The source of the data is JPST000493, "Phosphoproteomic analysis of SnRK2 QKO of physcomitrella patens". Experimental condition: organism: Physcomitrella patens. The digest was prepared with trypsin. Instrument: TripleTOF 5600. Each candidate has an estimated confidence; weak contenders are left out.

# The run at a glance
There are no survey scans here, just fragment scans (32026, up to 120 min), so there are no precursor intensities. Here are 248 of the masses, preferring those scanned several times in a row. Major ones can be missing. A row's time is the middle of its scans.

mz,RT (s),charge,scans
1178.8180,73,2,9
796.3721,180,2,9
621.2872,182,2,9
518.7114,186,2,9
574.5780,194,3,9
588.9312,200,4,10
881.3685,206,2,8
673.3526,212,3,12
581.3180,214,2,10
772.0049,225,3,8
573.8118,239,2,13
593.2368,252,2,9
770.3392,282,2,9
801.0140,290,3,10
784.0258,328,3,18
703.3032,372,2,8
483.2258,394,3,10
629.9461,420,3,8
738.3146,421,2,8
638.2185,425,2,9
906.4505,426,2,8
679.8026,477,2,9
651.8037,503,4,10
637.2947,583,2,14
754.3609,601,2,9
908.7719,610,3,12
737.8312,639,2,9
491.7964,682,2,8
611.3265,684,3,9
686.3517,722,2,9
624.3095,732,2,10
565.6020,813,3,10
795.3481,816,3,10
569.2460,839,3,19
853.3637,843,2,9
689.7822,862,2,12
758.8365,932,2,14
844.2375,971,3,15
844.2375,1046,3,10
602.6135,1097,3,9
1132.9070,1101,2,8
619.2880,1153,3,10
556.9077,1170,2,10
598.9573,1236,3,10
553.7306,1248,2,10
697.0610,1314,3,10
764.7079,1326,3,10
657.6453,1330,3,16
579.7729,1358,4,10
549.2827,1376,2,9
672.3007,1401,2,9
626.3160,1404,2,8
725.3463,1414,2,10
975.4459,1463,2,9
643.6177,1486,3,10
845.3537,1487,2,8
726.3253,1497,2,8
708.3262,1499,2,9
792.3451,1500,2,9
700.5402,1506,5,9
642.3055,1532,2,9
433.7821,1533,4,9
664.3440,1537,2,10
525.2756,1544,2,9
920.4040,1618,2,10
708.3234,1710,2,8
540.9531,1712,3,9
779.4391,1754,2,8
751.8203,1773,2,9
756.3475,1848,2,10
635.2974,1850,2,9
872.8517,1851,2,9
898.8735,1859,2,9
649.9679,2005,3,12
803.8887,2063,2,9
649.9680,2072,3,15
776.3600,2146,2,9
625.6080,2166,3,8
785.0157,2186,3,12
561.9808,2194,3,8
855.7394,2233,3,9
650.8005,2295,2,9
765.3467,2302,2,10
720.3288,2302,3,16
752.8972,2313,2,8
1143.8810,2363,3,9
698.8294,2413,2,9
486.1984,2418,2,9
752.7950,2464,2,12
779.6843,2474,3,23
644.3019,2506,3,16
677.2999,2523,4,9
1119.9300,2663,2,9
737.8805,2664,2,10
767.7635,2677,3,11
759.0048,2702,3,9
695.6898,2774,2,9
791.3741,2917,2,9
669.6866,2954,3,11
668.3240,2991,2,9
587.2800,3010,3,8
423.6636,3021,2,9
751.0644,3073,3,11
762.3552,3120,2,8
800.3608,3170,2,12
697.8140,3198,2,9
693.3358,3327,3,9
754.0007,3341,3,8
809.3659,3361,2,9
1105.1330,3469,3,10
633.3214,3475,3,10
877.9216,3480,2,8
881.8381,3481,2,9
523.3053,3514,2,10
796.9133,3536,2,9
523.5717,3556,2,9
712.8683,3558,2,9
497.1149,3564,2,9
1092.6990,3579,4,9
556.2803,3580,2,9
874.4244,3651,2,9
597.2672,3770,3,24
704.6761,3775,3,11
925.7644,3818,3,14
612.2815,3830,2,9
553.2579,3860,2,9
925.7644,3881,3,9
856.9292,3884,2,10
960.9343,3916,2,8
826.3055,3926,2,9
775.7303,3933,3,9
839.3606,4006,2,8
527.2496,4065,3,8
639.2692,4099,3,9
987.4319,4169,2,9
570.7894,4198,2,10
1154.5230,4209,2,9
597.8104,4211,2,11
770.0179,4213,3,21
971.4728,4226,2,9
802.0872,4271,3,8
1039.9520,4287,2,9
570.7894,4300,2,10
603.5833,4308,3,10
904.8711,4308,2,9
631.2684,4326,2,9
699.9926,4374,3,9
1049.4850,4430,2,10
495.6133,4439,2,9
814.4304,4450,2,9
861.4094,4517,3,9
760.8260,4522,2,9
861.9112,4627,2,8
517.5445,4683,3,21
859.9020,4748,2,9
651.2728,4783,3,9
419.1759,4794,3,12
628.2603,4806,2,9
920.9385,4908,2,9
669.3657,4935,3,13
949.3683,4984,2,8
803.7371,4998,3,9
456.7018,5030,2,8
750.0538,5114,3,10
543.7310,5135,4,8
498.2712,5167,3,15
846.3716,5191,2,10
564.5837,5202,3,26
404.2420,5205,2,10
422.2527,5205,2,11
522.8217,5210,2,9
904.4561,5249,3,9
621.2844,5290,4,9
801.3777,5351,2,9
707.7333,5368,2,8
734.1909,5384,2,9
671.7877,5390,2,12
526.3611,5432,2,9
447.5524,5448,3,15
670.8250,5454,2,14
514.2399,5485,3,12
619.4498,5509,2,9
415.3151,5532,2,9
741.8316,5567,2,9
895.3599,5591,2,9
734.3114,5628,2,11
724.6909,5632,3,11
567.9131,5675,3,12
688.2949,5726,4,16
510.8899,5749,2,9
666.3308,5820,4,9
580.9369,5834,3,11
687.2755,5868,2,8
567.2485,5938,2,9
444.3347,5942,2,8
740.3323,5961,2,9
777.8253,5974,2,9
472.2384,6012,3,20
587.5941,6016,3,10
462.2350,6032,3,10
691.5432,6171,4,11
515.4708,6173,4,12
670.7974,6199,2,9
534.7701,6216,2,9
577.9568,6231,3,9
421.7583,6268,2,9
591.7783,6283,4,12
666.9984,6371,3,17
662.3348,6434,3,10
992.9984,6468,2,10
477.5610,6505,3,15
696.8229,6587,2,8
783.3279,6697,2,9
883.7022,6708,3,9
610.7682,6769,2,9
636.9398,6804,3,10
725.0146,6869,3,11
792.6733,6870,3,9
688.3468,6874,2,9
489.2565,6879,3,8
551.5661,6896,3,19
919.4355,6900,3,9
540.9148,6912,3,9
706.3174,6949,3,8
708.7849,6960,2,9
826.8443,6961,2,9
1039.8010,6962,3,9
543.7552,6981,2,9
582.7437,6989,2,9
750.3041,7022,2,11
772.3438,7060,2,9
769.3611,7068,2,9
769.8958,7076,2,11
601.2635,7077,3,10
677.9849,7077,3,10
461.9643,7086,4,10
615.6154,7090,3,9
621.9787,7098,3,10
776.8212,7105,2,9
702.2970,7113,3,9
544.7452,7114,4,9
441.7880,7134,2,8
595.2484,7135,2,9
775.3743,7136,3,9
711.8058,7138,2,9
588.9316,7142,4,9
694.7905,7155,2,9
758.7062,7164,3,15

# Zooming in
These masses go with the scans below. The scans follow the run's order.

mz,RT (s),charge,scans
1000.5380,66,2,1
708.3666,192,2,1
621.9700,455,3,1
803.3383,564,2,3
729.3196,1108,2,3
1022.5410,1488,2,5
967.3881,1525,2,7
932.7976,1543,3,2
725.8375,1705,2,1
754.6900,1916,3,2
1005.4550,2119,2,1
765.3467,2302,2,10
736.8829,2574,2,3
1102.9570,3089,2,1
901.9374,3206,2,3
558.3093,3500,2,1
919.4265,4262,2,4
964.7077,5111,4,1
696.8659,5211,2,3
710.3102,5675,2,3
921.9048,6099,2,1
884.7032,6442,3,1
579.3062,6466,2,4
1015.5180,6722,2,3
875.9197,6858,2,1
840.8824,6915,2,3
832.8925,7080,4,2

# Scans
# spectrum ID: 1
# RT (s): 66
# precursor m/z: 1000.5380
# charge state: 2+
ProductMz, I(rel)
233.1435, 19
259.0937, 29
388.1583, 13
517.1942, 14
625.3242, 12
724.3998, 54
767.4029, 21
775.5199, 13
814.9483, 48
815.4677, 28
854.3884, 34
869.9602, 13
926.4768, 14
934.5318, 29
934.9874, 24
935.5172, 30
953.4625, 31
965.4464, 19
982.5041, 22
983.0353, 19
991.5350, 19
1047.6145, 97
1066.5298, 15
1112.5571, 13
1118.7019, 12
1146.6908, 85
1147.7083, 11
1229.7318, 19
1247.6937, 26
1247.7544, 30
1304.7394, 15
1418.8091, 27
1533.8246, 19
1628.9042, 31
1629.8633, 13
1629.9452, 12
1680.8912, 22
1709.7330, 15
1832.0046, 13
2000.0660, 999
Fragment ions: 854.3884: y6 | 953.4625: y7 | 1066.5298: y8 | 934.5318: b9 | 1047.6145: b10 | 1146.6908: b11 | 991.5350: parent-H2O++ | 2000.0660: parent
Proposed sequence: FYGILLGGILVMYEFHK, low, 60%; or something else, low, 40%

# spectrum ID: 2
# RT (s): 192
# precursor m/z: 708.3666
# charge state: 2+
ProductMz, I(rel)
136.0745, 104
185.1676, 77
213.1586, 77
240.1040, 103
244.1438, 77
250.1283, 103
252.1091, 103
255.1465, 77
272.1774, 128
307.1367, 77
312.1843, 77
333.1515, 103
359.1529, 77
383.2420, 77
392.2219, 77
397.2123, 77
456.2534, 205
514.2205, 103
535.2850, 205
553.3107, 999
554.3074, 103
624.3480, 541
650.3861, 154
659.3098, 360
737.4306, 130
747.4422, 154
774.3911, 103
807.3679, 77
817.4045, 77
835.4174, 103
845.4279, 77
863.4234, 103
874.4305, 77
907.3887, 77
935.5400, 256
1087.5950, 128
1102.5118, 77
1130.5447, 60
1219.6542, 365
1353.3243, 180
Fragment ions: 456.2534: y4 | 553.3107: y5 | 624.3480: y6 | 737.4306: y7 | 935.5400: y9 | 1102.5118: y10 | 213.1586: b2 | 863.4234: b8 | 244.1438: y2-H2O | 774.3911: b7-H2O | 845.4279: b8-H2O | 185.1676: a2
Proposed sequence: LVTS(+79.97)PTIAPPPSR, fairly high, 95%

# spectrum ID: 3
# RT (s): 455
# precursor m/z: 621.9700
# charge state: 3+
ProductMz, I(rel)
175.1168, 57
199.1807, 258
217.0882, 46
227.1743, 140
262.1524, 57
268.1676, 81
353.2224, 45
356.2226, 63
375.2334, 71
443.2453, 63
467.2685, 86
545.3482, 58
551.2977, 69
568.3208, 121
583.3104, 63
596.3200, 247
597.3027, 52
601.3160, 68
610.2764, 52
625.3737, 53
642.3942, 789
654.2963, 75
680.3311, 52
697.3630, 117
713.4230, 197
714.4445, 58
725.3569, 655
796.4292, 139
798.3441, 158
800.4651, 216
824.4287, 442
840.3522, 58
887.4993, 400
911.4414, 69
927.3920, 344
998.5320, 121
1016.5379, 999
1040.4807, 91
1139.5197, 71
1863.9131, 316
Fragment ions: 840.3522: y5 | 927.3920: y6 | 1040.4807: y7 | 467.2685: b4 | 596.3200: b5 | 725.3569: b6 | 824.4287: b7 | 568.3208: a5 | 697.3630: a6 | 796.4292: a7
Proposed sequence: RPVNEEVISTC(+305.07)LAK, very low, 35%; or something else, medium, 65%

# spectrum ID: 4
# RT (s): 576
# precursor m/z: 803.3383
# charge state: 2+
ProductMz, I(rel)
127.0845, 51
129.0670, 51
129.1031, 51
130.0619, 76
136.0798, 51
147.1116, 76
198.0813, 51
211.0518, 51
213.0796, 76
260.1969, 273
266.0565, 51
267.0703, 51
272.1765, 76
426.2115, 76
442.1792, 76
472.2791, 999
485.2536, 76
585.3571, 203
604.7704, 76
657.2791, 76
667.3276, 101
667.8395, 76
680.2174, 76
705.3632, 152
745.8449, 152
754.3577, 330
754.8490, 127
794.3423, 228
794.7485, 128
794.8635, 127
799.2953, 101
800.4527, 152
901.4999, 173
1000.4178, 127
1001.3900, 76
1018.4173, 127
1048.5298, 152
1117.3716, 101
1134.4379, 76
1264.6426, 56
Fragment ions: 147.1116: y1 | 260.1969: y2 | 472.2791: y4 | 585.3571: y5 | 800.4527: y7 | 901.4999: y8 | 1048.5298: y9 | 129.1031: y1-H2O | 667.3276: y12-H3PO4++ | 1117.3716: b10-NH3 | 754.3577: parent-H3PO4++ | 794.3423: parent-H2O++
Proposed sequence: SSS(+79.97)DTM(+15.99)TNTLPDLK, low, 55%; or SS(+79.97)SDTM(+15.99)TNTLPDLK, very low, 20%; or S(+79.97)SSDTM(+15.99)TNTLPDLK, very low, 15%; or SSSDT(+79.97)M(+15.99)TNTLPDLK, very low, 10%

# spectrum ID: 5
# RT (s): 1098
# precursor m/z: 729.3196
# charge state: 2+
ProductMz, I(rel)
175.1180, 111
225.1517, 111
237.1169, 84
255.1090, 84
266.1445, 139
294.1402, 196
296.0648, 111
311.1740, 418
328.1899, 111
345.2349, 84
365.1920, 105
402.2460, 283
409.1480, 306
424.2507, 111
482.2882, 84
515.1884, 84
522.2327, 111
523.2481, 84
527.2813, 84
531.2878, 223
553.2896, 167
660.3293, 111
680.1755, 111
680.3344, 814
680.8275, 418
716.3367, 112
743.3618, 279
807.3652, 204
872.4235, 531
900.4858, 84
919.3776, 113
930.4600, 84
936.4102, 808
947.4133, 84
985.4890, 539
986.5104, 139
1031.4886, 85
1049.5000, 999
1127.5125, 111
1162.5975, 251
Fragment ions: 175.1180: y1 | 402.2460: y4 | 531.2878: y5 | 660.3293: y6 | 807.3652: y7 | 936.4102: y8 | 1049.5000: y9 | 296.0648: b2 | 409.1480: b3 | 522.2327: b4 | 919.3776: y8-NH3 | 985.4890: y9-CH4SO | 1031.4886: y9-H2O | 311.1740: b3-H3PO4 | 424.2507: b4-H3PO4 | 680.3344: parent-H3PO4++
Proposed sequence: S(+79.97)QLLEM(+15.99)EEGGLR, high, 99%

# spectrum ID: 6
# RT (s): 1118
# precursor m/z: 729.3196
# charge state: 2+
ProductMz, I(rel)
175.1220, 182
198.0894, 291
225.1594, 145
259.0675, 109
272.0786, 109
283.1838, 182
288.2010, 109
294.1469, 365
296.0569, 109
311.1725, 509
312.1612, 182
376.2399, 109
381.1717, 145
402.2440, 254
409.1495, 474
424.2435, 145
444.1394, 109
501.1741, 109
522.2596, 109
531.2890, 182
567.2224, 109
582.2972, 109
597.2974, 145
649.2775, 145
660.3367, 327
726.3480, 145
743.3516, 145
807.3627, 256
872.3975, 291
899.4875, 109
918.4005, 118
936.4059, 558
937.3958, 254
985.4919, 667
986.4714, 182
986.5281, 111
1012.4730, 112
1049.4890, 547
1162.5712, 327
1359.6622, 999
The same precursor as scan 5 and at about the same time. Shared peaks include that scan's b3, y1, y4, y5, y6, y7, y8 and y9.
Fragment ions: 175.1220: y1 | 288.2010: y2 | 402.2440: y4 | 531.2890: y5 | 660.3367: y6 | 807.3627: y7 | 936.4059: y8 | 1049.4890: y9 | 1162.5712: y10 | 409.1495: b3 | 918.4005: y8-H2O | 985.4919: y9-CH4SO | 198.0894: b2-H3PO4 | 311.1725: b3-H3PO4
Proposed sequence: S(+79.97)QLLEM(+15.99)EEGGLR, high, 99%

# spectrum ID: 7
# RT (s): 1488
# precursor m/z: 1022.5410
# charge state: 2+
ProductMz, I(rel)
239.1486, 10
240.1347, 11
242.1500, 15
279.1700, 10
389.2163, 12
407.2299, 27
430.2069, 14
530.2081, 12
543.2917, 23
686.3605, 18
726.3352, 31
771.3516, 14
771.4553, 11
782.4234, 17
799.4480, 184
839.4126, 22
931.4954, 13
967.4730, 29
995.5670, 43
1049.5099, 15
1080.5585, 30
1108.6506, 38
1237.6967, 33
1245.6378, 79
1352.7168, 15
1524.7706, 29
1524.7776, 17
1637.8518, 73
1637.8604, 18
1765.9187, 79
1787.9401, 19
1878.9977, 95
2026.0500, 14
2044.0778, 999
Fragment ions: 279.1700: y2 | 407.2299: y3 | 1049.5099: y9 | 1245.6378: y11 | 1787.9401: y16 | 686.3605: b6 | 799.4480: b7 | 995.5670: b9 | 1108.6506: b10 | 1237.6967: b11 | 1352.7168: b12 | 1524.7706: b14 | 1637.8518: b15 | 1765.9187: b16 | 1878.9977: b17 | 389.2163: y3-H2O | 239.1486: b2-H2O | 240.1347: b2-NH3 | 782.4234: b7-NH3 | 931.4954: b17-NH3++ | 771.4553: a7 | 2044.0778: parent | 430.2069: int QPFG | 543.2917: int PFGQI
Proposed sequence: KQPFGQIPVLEDGDIQIF, high, 99%

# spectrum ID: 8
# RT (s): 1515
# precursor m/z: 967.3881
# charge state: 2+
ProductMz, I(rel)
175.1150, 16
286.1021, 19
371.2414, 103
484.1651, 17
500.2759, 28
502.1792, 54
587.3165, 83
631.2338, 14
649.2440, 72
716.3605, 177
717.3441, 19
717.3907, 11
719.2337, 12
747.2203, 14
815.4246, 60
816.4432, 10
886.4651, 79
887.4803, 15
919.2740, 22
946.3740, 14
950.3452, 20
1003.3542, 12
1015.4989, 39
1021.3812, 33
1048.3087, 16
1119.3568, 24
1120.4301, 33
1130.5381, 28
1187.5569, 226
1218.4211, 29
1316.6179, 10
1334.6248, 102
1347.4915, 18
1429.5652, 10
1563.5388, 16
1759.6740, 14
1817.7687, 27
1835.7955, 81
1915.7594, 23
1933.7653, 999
Fragment ions: 371.2414: y3 | 587.3165: y5 | 716.3605: y6 | 815.4246: y7 | 886.4651: y8 | 1015.4989: y9 | 1130.5381: y10 | 1187.5569: y11 | 1334.6248: y12 | 747.2203: b6 | 919.2740: b8 | 1048.3087: b9 | 1119.3568: b10 | 1218.4211: b11 | 1563.5388: b14 | 1759.6740: b16 | 1316.6179: y12-H2O | 286.1021: b3-H3PO4 | 502.1792: b5-H3PO4 | 649.2440: b6-H3PO4 | 950.3452: b9-H3PO4 | 1021.3812: b10-H3PO4 | 719.2337: a6 | 1933.7653: parent
Proposed sequence: S(+79.97)SESEFGDEAVESEPVR, low, 50%; or SSES(+79.97)EFGDEAVESEPVR, very low, 30%; or SS(+79.97)ESEFGDEAVESEPVR, very low, 15%

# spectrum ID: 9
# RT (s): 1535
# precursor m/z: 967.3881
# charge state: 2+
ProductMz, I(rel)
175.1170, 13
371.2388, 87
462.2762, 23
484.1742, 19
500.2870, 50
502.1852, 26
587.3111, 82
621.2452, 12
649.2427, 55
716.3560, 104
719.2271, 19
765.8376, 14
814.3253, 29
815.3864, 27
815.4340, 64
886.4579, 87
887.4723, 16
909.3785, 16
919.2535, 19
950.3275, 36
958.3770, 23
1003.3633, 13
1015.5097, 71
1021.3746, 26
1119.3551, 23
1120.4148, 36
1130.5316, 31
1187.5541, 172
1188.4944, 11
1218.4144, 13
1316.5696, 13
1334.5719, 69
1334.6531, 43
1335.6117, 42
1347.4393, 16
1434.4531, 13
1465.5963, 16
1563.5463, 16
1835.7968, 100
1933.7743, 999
Fragment ions: 175.1170: y1 | 371.2388: y3 | 500.2870: y4 | 587.3111: y5 | 716.3560: y6 | 815.4340: y7 | 886.4579: y8 | 1015.5097: y9 | 1130.5316: y10 | 1187.5541: y11 | 919.2535: b8 | 1119.3551: b10 | 1218.4144: b11 | 1347.4393: b12 | 1563.5463: b14 | 502.1852: b5-H3PO4 | 649.2427: b6-H3PO4 | 950.3275: b9-H3PO4 | 1021.3746: b10-H3PO4 | 958.3770: parent-H2O++ | 1933.7743: parent
Proposed sequence: SSES(+79.97)EFGDEAVESEPVR, low, 45%; or S(+79.97)SESEFGDEAVESEPVR, low, 40%; or SS(+79.97)ESEFGDEAVESEPVR, very low, 10%

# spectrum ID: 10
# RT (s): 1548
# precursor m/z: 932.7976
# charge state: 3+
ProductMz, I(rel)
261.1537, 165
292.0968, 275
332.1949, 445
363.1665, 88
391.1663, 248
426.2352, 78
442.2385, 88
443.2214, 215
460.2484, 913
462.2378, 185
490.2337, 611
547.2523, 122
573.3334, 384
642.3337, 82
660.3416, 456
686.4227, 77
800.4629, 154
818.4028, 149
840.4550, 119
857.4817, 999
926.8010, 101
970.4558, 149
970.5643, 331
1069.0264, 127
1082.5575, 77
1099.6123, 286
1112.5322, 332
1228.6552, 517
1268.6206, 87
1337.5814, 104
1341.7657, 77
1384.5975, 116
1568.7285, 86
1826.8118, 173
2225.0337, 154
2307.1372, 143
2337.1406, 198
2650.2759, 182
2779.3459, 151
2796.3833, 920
Fragment ions: 261.1537: y2 | 332.1949: y3 | 460.2484: y4 | 573.3334: y5 | 686.4227: y6 | 800.4629: y7 | 857.4817: y8 | 970.5643: y9 | 1099.6123: y10 | 1228.6552: y11 | 1069.0264: y21++ | 2307.1372: y23 | 292.0968: b3 | 391.1663: b4 | 490.2337: b5 | 547.2523: b6 | 660.3416: b7 | 818.4028: b9 | 1384.5975: b15 | 1568.7285: b17 | 1826.8118: b19 | 2337.1406: b24 | 2650.2759: b27 | 442.2385: y4-H2O | 443.2214: y4-NH3 | 840.4550: y8-NH3 | 426.2352: b5-CH4SO | 642.3337: b7-H2O | 462.2378: a5 | 926.8010: parent-H2O+++ | 2796.3833: parent
Proposed sequence: SGM(+15.99)VVGLGTGSTSSM(+15.99)AIEELGNLIQANK, high, 99%

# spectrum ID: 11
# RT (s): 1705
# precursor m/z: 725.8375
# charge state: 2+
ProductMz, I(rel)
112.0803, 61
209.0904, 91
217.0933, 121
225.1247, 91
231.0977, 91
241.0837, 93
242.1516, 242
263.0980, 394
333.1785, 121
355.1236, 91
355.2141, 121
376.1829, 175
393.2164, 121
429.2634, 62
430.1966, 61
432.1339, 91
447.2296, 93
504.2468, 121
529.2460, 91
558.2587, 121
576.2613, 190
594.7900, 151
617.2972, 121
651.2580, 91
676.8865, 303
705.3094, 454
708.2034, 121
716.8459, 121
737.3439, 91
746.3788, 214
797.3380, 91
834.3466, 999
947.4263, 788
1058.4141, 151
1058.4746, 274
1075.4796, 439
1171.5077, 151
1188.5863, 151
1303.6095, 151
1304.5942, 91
Fragment ions: 333.1785: y3 | 576.2613: y5 | 705.3094: y6 | 834.3466: y7 | 947.4263: y8 | 1075.4796: y9 | 1188.5863: y10 | 594.7900: y10++ | 1303.6095: y11 | 263.0980: b2 | 376.1829: b3 | 504.2468: b4 | 746.3788: b6 | 430.1966: y4-NH3 | 558.2587: y5-H2O | 1058.4746: y9-NH3 | 529.2460: y9-H2O++ | 1171.5077: b10-H2O | 716.8459: parent-H2O++ | 242.1516: int IQ
Proposed sequence: FDIQLEQ(+0.98)ENADK, fairly high, 95%

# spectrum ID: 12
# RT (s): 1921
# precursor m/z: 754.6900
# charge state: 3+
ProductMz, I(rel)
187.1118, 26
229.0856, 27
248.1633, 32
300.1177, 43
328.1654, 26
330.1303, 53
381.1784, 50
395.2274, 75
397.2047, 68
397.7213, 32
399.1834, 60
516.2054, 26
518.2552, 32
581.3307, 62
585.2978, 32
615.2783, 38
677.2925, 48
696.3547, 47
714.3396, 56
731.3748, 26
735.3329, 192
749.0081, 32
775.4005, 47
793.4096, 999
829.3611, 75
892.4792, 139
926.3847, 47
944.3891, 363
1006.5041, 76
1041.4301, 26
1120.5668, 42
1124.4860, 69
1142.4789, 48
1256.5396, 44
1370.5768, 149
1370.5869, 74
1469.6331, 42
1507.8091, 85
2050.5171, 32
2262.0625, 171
Fragment ions: 248.1633: y2 | 395.2274: y3 | 581.3307: y5 | 696.3547: y6 | 793.4096: y7 | 397.2047: y7++ | 892.4792: y8 | 1006.5041: y9 | 1120.5668: y10 | 330.1303: b3 | 585.2978: b5 | 714.3396: b6 | 829.3611: b7 | 944.3891: b8 | 1041.4301: b9 | 1142.4789: b10 | 1256.5396: b11 | 1370.5869: b12 | 1469.6331: b13 | 735.3329: b13++ | 775.4005: y7-H2O | 926.3847: b8-H2O | 1124.4860: b10-H2O | 677.2925: b12-NH3++ | 749.0081: parent-NH3+++ | 300.1177: int PDS | 399.1834: int VPDS | 516.2054: int REDD
Proposed sequence: DDVVREDDPTNNVPDSVFTK, high, 99%

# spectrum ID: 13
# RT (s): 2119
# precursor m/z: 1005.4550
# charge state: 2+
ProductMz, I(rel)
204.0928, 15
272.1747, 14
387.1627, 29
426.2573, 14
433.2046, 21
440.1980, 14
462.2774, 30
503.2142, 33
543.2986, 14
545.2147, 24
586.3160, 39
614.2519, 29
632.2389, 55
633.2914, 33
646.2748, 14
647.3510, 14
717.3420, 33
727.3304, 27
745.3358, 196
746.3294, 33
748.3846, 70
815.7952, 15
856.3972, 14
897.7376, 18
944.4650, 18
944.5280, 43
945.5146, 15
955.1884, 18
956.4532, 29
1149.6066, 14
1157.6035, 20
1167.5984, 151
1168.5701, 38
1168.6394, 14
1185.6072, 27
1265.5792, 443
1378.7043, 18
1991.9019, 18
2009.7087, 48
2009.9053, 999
Fragment ions: 433.2046: y3 | 748.3846: y6 | 1265.5792: y11 | 633.2914: y11++ | 503.2142: b5 | 745.3358: b7 | 1167.5984: y11-H3PO4 | 727.3304: b7-H2O | 717.3420: a7 | 2009.9053: parent
Proposed sequence: SSAQEEIPGS(+79.97)PVTLTEER, fairly high, 90%

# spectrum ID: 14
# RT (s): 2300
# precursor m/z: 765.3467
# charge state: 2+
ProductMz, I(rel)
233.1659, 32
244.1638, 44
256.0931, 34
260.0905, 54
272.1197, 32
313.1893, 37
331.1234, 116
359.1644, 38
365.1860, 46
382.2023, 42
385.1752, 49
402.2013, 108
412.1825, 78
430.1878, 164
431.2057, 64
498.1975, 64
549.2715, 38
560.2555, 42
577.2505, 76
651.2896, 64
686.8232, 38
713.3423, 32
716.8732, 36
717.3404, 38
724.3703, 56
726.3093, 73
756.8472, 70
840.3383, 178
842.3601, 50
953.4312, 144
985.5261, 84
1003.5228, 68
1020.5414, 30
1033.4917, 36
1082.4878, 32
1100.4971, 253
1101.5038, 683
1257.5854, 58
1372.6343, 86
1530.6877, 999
Fragment ions: 244.1638: y2 | 498.1975: y4 | 726.3093: y6 | 840.3383: y7 | 953.4312: y8 | 1100.4971: y9 | 331.1234: b4 | 430.1878: b5 | 577.2505: b6 | 313.1893: y3-H3PO4 | 1082.4878: y9-H2O | 256.0931: b3-H2O | 412.1825: b5-H2O | 1101.5038: b11-H2O | 756.8472: parent-NH3++
Proposed sequence: ASDGVFLNEVSS(+79.97)PK, fairly high, 85%; or ASDGVFLNEVS(+79.97)SPK, very low, 10%

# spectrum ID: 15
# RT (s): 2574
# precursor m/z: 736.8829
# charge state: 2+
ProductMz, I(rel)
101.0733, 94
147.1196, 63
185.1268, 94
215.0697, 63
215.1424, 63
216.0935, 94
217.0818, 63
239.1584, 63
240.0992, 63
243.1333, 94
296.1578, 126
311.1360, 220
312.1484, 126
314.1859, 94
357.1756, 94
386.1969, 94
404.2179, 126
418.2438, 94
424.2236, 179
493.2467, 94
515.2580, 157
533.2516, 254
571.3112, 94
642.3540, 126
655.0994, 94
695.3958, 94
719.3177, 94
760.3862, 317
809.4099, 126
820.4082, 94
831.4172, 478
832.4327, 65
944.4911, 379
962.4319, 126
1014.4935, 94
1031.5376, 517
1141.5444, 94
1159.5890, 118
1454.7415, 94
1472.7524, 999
Fragment ions: 404.2179: y3 | 533.2516: y4 | 760.3862: y6 | 831.4172: y7 | 944.4911: y8 | 1031.5376: y9 | 1159.5890: y10 | 243.1333: b2 | 642.3540: b6 | 386.1969: y3-H2O | 1014.4935: y9-NH3 | 296.1578: b3-H2O | 424.2236: b4-H2O | 809.4099: b8-H2O | 215.1424: a2 | 1472.7524: parent | 185.1268: int LA | 357.1756: int NLE
Proposed sequence: ELAQSLANLEEQK, high, 99%

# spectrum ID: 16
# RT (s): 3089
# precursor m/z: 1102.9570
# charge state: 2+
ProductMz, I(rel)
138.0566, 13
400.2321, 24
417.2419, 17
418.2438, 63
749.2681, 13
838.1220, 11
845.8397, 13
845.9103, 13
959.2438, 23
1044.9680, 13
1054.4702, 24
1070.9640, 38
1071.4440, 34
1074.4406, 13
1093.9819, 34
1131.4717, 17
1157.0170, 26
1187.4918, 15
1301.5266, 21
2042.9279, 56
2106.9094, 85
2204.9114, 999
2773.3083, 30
Fragment ions: 417.2419: y3 | 1074.4406: y8 | 749.2681: b6 | 1131.4717: b9 | 845.8397: b14-H3PO4++ | 1070.9640: parent-CH4SO++ | 2204.9114: parent
Proposed sequence: M(+15.99)LEDEDRPES(+79.97)FEVDLER, low, 60%; or something else, low, 40%

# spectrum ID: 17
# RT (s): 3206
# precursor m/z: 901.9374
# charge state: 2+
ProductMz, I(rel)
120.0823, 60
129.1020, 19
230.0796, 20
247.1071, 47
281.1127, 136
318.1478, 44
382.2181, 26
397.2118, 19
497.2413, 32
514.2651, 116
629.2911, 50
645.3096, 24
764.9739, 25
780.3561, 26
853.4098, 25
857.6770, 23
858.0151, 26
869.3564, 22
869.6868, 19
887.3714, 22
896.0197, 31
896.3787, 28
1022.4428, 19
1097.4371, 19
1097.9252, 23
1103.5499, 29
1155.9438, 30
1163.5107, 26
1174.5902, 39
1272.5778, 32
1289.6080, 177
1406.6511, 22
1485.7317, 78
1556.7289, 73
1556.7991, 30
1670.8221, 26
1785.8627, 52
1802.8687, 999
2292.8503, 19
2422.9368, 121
Fragment ions: 247.1071: y2 | 514.2651: y5 | 629.2911: y6 | 1406.6511: y13 | 397.2118: b4 | 853.4098: b8 | 1103.5499: b10 | 1174.5902: b11 | 1289.6080: b12 | 645.3096: b12++ | 1485.7317: b14 | 1556.7991: b15 | 1670.8221: b16 | 230.0796: y2-NH3 | 497.2413: y5-NH3 | 1272.5778: b12-NH3 | 1802.8687: parent
Proposed sequence: GPLENLNDHLADPVANN, high, 99%

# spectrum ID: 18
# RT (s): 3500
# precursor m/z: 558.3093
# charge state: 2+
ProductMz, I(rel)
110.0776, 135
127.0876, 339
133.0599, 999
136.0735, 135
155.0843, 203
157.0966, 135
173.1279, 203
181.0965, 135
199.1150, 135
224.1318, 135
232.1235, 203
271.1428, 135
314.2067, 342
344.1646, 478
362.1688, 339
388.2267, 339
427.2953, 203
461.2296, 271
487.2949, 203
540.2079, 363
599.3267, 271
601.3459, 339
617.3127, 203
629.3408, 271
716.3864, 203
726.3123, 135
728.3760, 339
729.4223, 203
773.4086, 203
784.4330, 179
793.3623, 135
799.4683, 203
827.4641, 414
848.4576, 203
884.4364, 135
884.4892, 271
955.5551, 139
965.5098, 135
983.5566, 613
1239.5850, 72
Fragment ions: 133.0599: y1 | 388.2267: y4 | 487.2949: y5 | 848.4576: y8 | 155.0843: b2 | 629.3408: b6 | 827.4641: b8 | 884.4892: b9 | 983.5566: b10 | 271.1428: y3-H2O | 127.0876: a2 | 136.0735: Y immonium
Proposed sequence: GPIPTYVVGVN, high, 99%

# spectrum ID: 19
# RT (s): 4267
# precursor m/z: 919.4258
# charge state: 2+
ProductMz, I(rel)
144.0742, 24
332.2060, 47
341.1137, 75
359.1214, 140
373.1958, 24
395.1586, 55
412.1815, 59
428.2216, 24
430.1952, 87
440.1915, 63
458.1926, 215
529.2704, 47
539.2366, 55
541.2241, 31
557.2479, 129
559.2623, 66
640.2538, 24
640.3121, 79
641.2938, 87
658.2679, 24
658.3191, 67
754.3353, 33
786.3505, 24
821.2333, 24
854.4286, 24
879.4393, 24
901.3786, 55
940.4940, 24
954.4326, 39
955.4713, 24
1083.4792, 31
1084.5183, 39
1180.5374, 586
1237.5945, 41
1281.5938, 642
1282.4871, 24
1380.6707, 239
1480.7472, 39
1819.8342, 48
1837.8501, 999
Fragment ions: 754.3353: y6 | 1083.4792: y9 | 1180.5374: y10 | 1281.5938: y11 | 641.2938: y11++ | 1380.6707: y12 | 359.1214: b3 | 458.1926: b4 | 557.2479: b5 | 1084.5183: b10 | 341.1137: b3-H2O | 539.2366: b5-H2O | 430.1952: a4 | 1837.8501: parent
Proposed sequence: EDNVVTPETVEESFSR, fairly high, 90%

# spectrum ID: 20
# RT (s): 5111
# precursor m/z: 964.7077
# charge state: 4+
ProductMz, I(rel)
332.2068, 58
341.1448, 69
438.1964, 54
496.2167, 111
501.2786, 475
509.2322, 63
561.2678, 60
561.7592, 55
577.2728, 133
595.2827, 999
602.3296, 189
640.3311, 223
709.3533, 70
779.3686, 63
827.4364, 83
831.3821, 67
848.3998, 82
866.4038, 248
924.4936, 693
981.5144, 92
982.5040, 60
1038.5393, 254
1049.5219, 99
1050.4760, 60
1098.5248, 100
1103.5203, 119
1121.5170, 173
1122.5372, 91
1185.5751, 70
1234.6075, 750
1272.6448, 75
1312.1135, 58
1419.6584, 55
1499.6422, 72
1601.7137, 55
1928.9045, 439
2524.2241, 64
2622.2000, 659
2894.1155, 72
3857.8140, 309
Fragment ions: 501.2786: y4 | 602.3296: y5 | 827.4364: y7 | 924.4936: y8 | 981.5144: y9 | 1038.5393: y10 | 1272.6448: y12 | 2622.2000: y25 | 496.2167: b5 | 595.2827: b6 | 779.3686: b8 | 866.4038: b9 | 1050.4760: b11 | 1121.5170: b12 | 561.2678: b12++ | 1234.6075: b13 | 1049.5219: y21-NH3++ | 2524.2241: y25-H3PO4 | 577.2728: b6-H2O | 848.3998: b9-H2O | 1103.5203: b12-H2O | 341.1448: int PDQ
Proposed sequence: HSAEAVPSSPSALPDQS(+79.97)PALGGVNSFSFGGPPQTPQTR, low, 55%; or HSAEAVPSSPSALPDQSPALGGVNS(+79.97)FSFGGPPQTPQTR, very low, 25%; or HSAEAVPSSPSALPDQSPALGGVNSFS(+79.97)FGGPPQTPQTR, very low, 10%

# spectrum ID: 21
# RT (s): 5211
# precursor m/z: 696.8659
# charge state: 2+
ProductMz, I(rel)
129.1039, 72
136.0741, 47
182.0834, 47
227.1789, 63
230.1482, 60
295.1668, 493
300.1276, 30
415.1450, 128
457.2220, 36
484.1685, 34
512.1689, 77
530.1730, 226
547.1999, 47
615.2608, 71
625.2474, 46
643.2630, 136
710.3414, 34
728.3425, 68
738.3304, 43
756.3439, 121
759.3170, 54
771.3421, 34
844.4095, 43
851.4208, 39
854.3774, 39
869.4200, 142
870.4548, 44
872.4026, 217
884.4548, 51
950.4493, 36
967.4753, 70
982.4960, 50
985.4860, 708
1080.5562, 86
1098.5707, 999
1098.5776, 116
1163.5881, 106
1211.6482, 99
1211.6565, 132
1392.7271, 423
Fragment ions: 182.0834: y1 | 295.1668: y2 | 1163.5881: y10 | 230.1482: b2 | 759.3170: b7 | 872.4026: b8 | 985.4860: b9 | 1098.5707: b10 | 1211.6482: b11 | 967.4753: b9-H2O | 1080.5562: b10-H2O | 844.4095: a8 | 1392.7271: parent | 415.1450: int PSDD | 530.1730: int PSDDD | 643.2630: int PSDDDL | 136.0741: Y immonium
Proposed sequence: TKPSDDDLLILY, high, 99%

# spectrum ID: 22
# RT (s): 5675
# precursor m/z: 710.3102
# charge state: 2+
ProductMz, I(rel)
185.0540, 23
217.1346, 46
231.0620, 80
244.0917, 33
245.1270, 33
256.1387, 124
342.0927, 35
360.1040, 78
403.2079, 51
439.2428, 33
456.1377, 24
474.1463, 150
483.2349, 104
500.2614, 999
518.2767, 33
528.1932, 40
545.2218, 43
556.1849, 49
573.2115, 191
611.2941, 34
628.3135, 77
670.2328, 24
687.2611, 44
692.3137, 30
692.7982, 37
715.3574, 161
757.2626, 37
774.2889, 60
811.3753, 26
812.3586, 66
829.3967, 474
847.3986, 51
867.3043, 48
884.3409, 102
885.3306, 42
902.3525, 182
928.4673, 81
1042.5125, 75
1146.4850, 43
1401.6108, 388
Fragment ions: no assignments
Proposed sequence: unidentified

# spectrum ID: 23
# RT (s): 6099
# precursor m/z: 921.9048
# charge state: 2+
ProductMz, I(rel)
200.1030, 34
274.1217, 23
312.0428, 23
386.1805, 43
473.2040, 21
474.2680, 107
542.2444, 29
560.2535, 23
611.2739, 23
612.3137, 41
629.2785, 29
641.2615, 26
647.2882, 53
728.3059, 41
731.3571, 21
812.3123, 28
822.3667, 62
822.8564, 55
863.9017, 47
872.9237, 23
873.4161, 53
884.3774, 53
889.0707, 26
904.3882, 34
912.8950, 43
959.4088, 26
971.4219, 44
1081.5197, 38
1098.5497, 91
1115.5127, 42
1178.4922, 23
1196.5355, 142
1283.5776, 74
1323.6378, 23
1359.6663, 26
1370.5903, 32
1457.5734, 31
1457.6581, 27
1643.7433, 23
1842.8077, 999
Fragment ions: 474.2680: y4 | 641.2615: y5 | 728.3059: y6 | 884.3774: y8 | 971.4219: y9 | 1196.5355: y11 | 1283.5776: y12 | 1370.5903: y13 | 822.3667: y15++ | 200.1030: b2 | 386.1805: b3 | 560.2535: b5 | 647.2882: b6 | 959.4088: b9 | 1115.5127: b11 | 1098.5497: y11-H3PO4 | 1359.6663: y14-H3PO4 | 542.2444: b5-H2O | 629.2785: b6-H2O | 872.9237: parent-H3PO4++ | 912.8950: parent-H2O++ | 1842.8077: parent | 274.1217: int WS
Proposed sequence: AQWSSSPQSGVSS(+79.97)PTTR, fairly high, 95%

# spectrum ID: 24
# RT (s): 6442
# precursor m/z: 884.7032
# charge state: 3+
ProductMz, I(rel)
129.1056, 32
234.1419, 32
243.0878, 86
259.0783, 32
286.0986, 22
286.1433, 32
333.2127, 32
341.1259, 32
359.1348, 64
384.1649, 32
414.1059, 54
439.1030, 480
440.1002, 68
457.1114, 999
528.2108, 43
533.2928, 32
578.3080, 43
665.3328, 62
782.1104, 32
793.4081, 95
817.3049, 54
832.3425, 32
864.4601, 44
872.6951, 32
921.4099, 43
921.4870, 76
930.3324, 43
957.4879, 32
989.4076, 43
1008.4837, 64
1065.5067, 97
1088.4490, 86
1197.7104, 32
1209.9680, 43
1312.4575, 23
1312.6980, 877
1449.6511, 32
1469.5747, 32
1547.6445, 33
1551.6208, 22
Fragment ions: 234.1419: y2 | 333.2127: y3 | 578.3080: y6 | 665.3328: y7 | 793.4081: y9 | 1008.4837: y12 | 1065.5067: y13 | 1449.6511: y18-NH3 | 817.3049: b8-H3PO4 | 1088.4490: b11-H3PO4 | 1312.4575: b13-H2O
Proposed sequence: (+42.01)-AATGDT(+79.97)EM(+15.99)ATVGSAGEGSGAGASSSAVSK, low, 45%; or (+42.01)-AATGDTEM(+15.99)AT(+79.97)VGSAGEGSGAGASSSAVSK, very low, 20%; or (+42.01)-AATGDTEM(+15.99)ATVGS(+79.97)AGEGSGAGASSSAVSK, very low, 15%; or (+42.01)-AAT(+79.97)GDTEM(+15.99)ATVGSAGEGSGAGASSSAVSK, very low, 10%

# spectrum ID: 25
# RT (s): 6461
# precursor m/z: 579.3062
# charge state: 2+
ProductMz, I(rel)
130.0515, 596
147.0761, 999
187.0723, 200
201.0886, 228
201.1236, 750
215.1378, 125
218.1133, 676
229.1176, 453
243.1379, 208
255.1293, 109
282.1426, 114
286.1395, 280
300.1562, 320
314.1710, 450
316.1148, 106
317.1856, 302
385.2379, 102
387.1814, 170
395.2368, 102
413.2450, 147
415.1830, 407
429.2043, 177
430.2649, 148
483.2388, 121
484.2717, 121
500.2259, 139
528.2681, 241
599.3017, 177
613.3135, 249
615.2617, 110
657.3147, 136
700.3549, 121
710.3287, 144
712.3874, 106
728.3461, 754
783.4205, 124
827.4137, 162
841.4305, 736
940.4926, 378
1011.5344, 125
Fragment ions: 147.0761: y1 | 218.1133: y2 | 317.1856: y3 | 430.2649: y4 | 229.1176: b2 | 286.1395: b3 | 415.1830: b4 | 528.2681: b5 | 657.3147: b6 | 728.3461: b7 | 841.4305: b8 | 940.4926: b9 | 1011.5344: b10 | 130.0515: y1-NH3 | 201.0886: y2-NH3 | 300.1562: y3-NH3 | 484.2717: y5-NH3 | 613.3135: y6-NH3 | 710.3287: b7-H2O | 201.1236: a2 | 700.3549: a7 | 187.0723: int GE | 314.1710: int IEA
Proposed sequence: DLGEIEAIVAQ, high, 99%

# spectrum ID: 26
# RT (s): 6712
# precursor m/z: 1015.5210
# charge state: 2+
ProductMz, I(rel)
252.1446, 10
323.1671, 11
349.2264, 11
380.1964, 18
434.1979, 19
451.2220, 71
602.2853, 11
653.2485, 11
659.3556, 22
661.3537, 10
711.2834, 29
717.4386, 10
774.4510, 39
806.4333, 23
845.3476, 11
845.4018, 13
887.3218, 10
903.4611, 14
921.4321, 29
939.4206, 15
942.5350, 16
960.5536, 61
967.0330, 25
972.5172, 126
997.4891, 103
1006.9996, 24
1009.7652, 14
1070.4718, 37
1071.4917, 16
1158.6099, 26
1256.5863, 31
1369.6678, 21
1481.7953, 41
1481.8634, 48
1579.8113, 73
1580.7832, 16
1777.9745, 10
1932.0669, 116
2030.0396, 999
Fragment ions: 659.3556: y7 | 806.4333: y8 | 1070.4718: y10 | 1256.5863: y12 | 1369.6678: y13 | 1579.8113: y15 | 380.1964: b4 | 451.2220: b5 | 661.3537: b7 | 774.4510: b8 | 960.5536: b10 | 972.5172: y10-H3PO4 | 1158.6099: y12-H3PO4 | 1481.8634: y15-H3PO4 | 1777.9745: y18-H3PO4 | 434.1979: b5-NH3 | 942.5350: b10-H2O | 1006.9996: parent-NH3++ | 323.1671: int PPQ
Proposed sequence: GPPQAPLLSVPS(+79.97)FPSGSAIK, medium, 75%; or GPPQAPLLSVPSFPSGS(+79.97)AIK, very low, 5%; or GPPQAPLLSVPSFPS(+79.97)GSAIK, very low, 5%

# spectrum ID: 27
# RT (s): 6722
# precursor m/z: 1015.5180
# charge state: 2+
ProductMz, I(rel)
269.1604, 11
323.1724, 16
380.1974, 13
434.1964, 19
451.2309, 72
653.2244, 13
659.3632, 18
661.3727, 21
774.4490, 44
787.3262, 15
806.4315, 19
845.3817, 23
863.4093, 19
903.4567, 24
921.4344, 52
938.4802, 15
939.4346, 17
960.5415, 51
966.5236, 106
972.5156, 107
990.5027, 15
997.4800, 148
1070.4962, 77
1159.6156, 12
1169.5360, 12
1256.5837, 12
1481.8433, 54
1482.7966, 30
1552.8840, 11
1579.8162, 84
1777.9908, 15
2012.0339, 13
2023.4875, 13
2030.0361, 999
Fragment ions: 659.3632: y7 | 806.4315: y8 | 1070.4962: y10 | 1256.5837: y12 | 1579.8162: y15 | 938.4802: y18++ | 380.1974: b4 | 451.2309: b5 | 661.3727: b7 | 774.4490: b8 | 960.5415: b10 | 972.5156: y10-H3PO4 | 1481.8433: y15-H3PO4 | 1552.8840: y16-H3PO4 | 1777.9908: y18-H3PO4 | 434.1964: b5-NH3 | 966.5236: parent-H3PO4++ | 2030.0361: parent | 323.1724: int PPQ
Proposed sequence: GPPQAPLLSVPS(+79.97)FPSGSAIK, fairly high, 85%; or something else, very low, 15%

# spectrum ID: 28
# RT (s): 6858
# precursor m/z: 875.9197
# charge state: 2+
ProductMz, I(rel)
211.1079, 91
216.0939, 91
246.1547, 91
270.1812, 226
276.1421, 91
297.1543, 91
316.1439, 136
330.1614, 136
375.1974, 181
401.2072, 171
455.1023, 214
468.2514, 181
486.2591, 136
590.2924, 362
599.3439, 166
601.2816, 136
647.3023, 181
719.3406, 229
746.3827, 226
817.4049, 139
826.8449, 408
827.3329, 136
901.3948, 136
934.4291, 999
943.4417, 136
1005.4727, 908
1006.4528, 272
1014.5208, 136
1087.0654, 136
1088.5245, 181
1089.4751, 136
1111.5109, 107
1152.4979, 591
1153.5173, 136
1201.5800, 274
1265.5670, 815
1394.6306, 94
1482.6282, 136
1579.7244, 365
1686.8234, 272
Fragment ions: 246.1547: y2 | 375.1974: y3 | 590.2924: y5 | 719.3406: y6 | 934.4291: y9 | 1005.4727: y10 | 1152.4979: y11 | 1265.5670: y12 | 1394.6306: y13 | 270.1812: b3 | 486.2591: b5 | 599.3439: b6 | 746.3827: b7 | 817.4049: b8 | 1201.5800: y12-CH4SO | 468.2514: b5-H2O | 943.4417: b10-H2O
Proposed sequence: AVVSELM(+15.99)AGSAESQEAR, high, 99%

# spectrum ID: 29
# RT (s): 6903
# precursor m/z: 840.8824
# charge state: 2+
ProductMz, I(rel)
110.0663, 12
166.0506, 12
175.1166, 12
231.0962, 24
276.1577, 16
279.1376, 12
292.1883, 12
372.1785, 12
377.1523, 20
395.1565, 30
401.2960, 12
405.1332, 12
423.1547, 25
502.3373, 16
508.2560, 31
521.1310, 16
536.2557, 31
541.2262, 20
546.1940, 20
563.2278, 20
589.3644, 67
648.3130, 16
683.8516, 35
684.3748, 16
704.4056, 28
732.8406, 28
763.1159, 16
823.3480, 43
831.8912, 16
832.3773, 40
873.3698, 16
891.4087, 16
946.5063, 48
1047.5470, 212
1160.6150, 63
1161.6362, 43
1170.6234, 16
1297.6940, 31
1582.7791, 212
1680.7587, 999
Fragment ions: 175.1166: y1 | 502.3373: y4 | 589.3644: y5 | 704.4056: y6 | 946.5063: y8 | 1047.5470: y9 | 1160.6150: y10 | 1297.6940: y11 | 732.8406: y12++ | 521.1310: b4 | 683.8516: y12-H3PO4++ | 423.1547: b4-H3PO4 | 536.2557: b5-H3PO4 | 541.2262: b10-H3PO4++ | 831.8912: parent-H2O++ | 832.3773: parent-NH3++ | 1680.7587: parent
Proposed sequence: TDS(+79.97)HITNQDSTLLR, fairly high, 85%; or T(+79.97)DSHITNQDSTLLR, very low, 10%

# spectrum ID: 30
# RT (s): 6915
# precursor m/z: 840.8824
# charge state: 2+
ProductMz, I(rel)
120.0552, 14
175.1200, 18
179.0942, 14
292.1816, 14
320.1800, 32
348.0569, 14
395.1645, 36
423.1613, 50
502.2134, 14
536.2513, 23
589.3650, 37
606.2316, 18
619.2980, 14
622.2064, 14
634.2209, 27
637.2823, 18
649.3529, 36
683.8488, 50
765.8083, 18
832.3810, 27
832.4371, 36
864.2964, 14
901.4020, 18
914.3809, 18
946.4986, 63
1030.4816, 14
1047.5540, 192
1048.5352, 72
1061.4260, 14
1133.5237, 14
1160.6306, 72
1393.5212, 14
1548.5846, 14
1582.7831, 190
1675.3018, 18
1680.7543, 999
Same precursor as scan 29 and at about the same time. Recurring here: scan 29's y1, y5, y8, y9 and y10.
Fragment ions: 175.1200: y1 | 589.3650: y5 | 832.4371: y7 | 946.4986: y8 | 1047.5540: y9 | 1160.6306: y10 | 649.3529: y11++ | 634.2209: b5 | 683.8488: y12-H3PO4++ | 423.1613: b4-H3PO4 | 536.2513: b5-H3PO4 | 637.2823: b6-H3PO4 | 606.2316: a5 | 832.3810: parent-NH3++ | 1680.7543: parent
Proposed sequence: TDS(+79.97)HITNQDSTLLR, fairly high, 85%; or T(+79.97)DSHITNQDSTLLR, very low, 15%

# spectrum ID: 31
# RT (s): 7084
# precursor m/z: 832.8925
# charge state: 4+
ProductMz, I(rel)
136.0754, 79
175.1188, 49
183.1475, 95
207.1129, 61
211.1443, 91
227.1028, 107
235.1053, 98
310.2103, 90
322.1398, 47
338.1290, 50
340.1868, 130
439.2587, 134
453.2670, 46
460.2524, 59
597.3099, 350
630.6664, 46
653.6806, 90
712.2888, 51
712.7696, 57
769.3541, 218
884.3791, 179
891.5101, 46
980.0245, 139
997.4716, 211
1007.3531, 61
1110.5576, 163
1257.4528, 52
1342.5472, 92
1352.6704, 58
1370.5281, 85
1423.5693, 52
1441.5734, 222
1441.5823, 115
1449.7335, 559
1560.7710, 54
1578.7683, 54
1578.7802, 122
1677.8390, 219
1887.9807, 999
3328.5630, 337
Fragment ions: 175.1188: y1 | 460.2524: y4 | 597.3099: y5 | 769.3541: y7 | 884.3791: y8 | 997.4716: y9 | 1110.5576: y10 | 1352.6704: y12 | 1449.7335: y13 | 1578.7802: y14 | 1677.8390: y15 | 1887.9807: y17 | 980.0245: y18++ | 653.6806: y18+++ | 235.1053: b2 | 322.1398: b3 | 1257.4528: b9 | 1370.5281: b10 | 1441.5734: b11 | 1560.7710: y14-H2O | 1423.5693: b11-H2O | 207.1129: a2 | 1342.5472: a10 | 3328.5630: parent | 183.1475: int PI-CO | 211.1443: int PI | 227.1028: int EP | 310.2103: int PIV | 340.1868: int PEI | 439.2587: int PIVE | 136.0754: Y immonium
Proposed sequence: YASIC(+305.07)QDNGLAPIVEPEILLDGDHGIDR, medium, 80%; or something else, very low, 20%

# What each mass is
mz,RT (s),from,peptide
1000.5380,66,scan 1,FYGILLGGILVMYEFHK (uncertain)
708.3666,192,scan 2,LVTS(+79.97)PTIAPPPSR
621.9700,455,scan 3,RPVNEEVISTC(+305.07)LAK (only a guess)
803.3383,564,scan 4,SSS(+79.97)DTM(+15.99)TNTLPDLK (site uncertain)
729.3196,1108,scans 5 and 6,S(+79.97)QLLEM(+15.99)EEGGLR
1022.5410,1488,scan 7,KQPFGQIPVLEDGDIQIF
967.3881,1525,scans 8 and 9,S(+79.97)SESEFGDEAVESEPVR (site uncertain)
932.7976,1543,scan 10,SGM(+15.99)VVGLGTGSTSSM(+15.99)AIEELGNLIQANK
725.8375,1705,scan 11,FDIQLEQ(+0.98)ENADK
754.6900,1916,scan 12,DDVVREDDPTNNVPDSVFTK
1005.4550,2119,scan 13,SSAQEEIPGS(+79.97)PVTLTEER
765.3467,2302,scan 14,ASDGVFLNEVSS(+79.97)PK (site uncertain)
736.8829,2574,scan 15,ELAQSLANLEEQK
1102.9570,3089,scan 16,M(+15.99)LEDEDRPES(+79.97)FEVDLER (uncertain)
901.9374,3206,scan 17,GPLENLNDHLADPVANN
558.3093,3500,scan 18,GPIPTYVVGVN
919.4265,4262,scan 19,EDNVVTPETVEESFSR
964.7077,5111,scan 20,HSAEAVPSSPSALPDQS(+79.97)PALGGVNSFSFGGPPQTPQTR (site uncertain)
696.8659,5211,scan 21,TKPSDDDLLILY
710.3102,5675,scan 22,unknown
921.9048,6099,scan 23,AQWSSSPQSGVSS(+79.97)PTTR
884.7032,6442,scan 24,(+42.01)-AATGDT(+79.97)EM(+15.99)ATVGSAGEGSGAGASSSAVSK (site uncertain)
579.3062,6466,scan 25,DLGEIEAIVAQ
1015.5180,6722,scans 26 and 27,GPPQAPLLSVPS(+79.97)FPSGSAIK
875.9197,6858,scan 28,AVVSELM(+15.99)AGSAESQEAR
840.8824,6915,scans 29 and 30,TDS(+79.97)HITNQDSTLLR (site uncertain)
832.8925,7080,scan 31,YASIC(+305.07)QDNGLAPIVEPEILLDGDHGIDR (uncertain)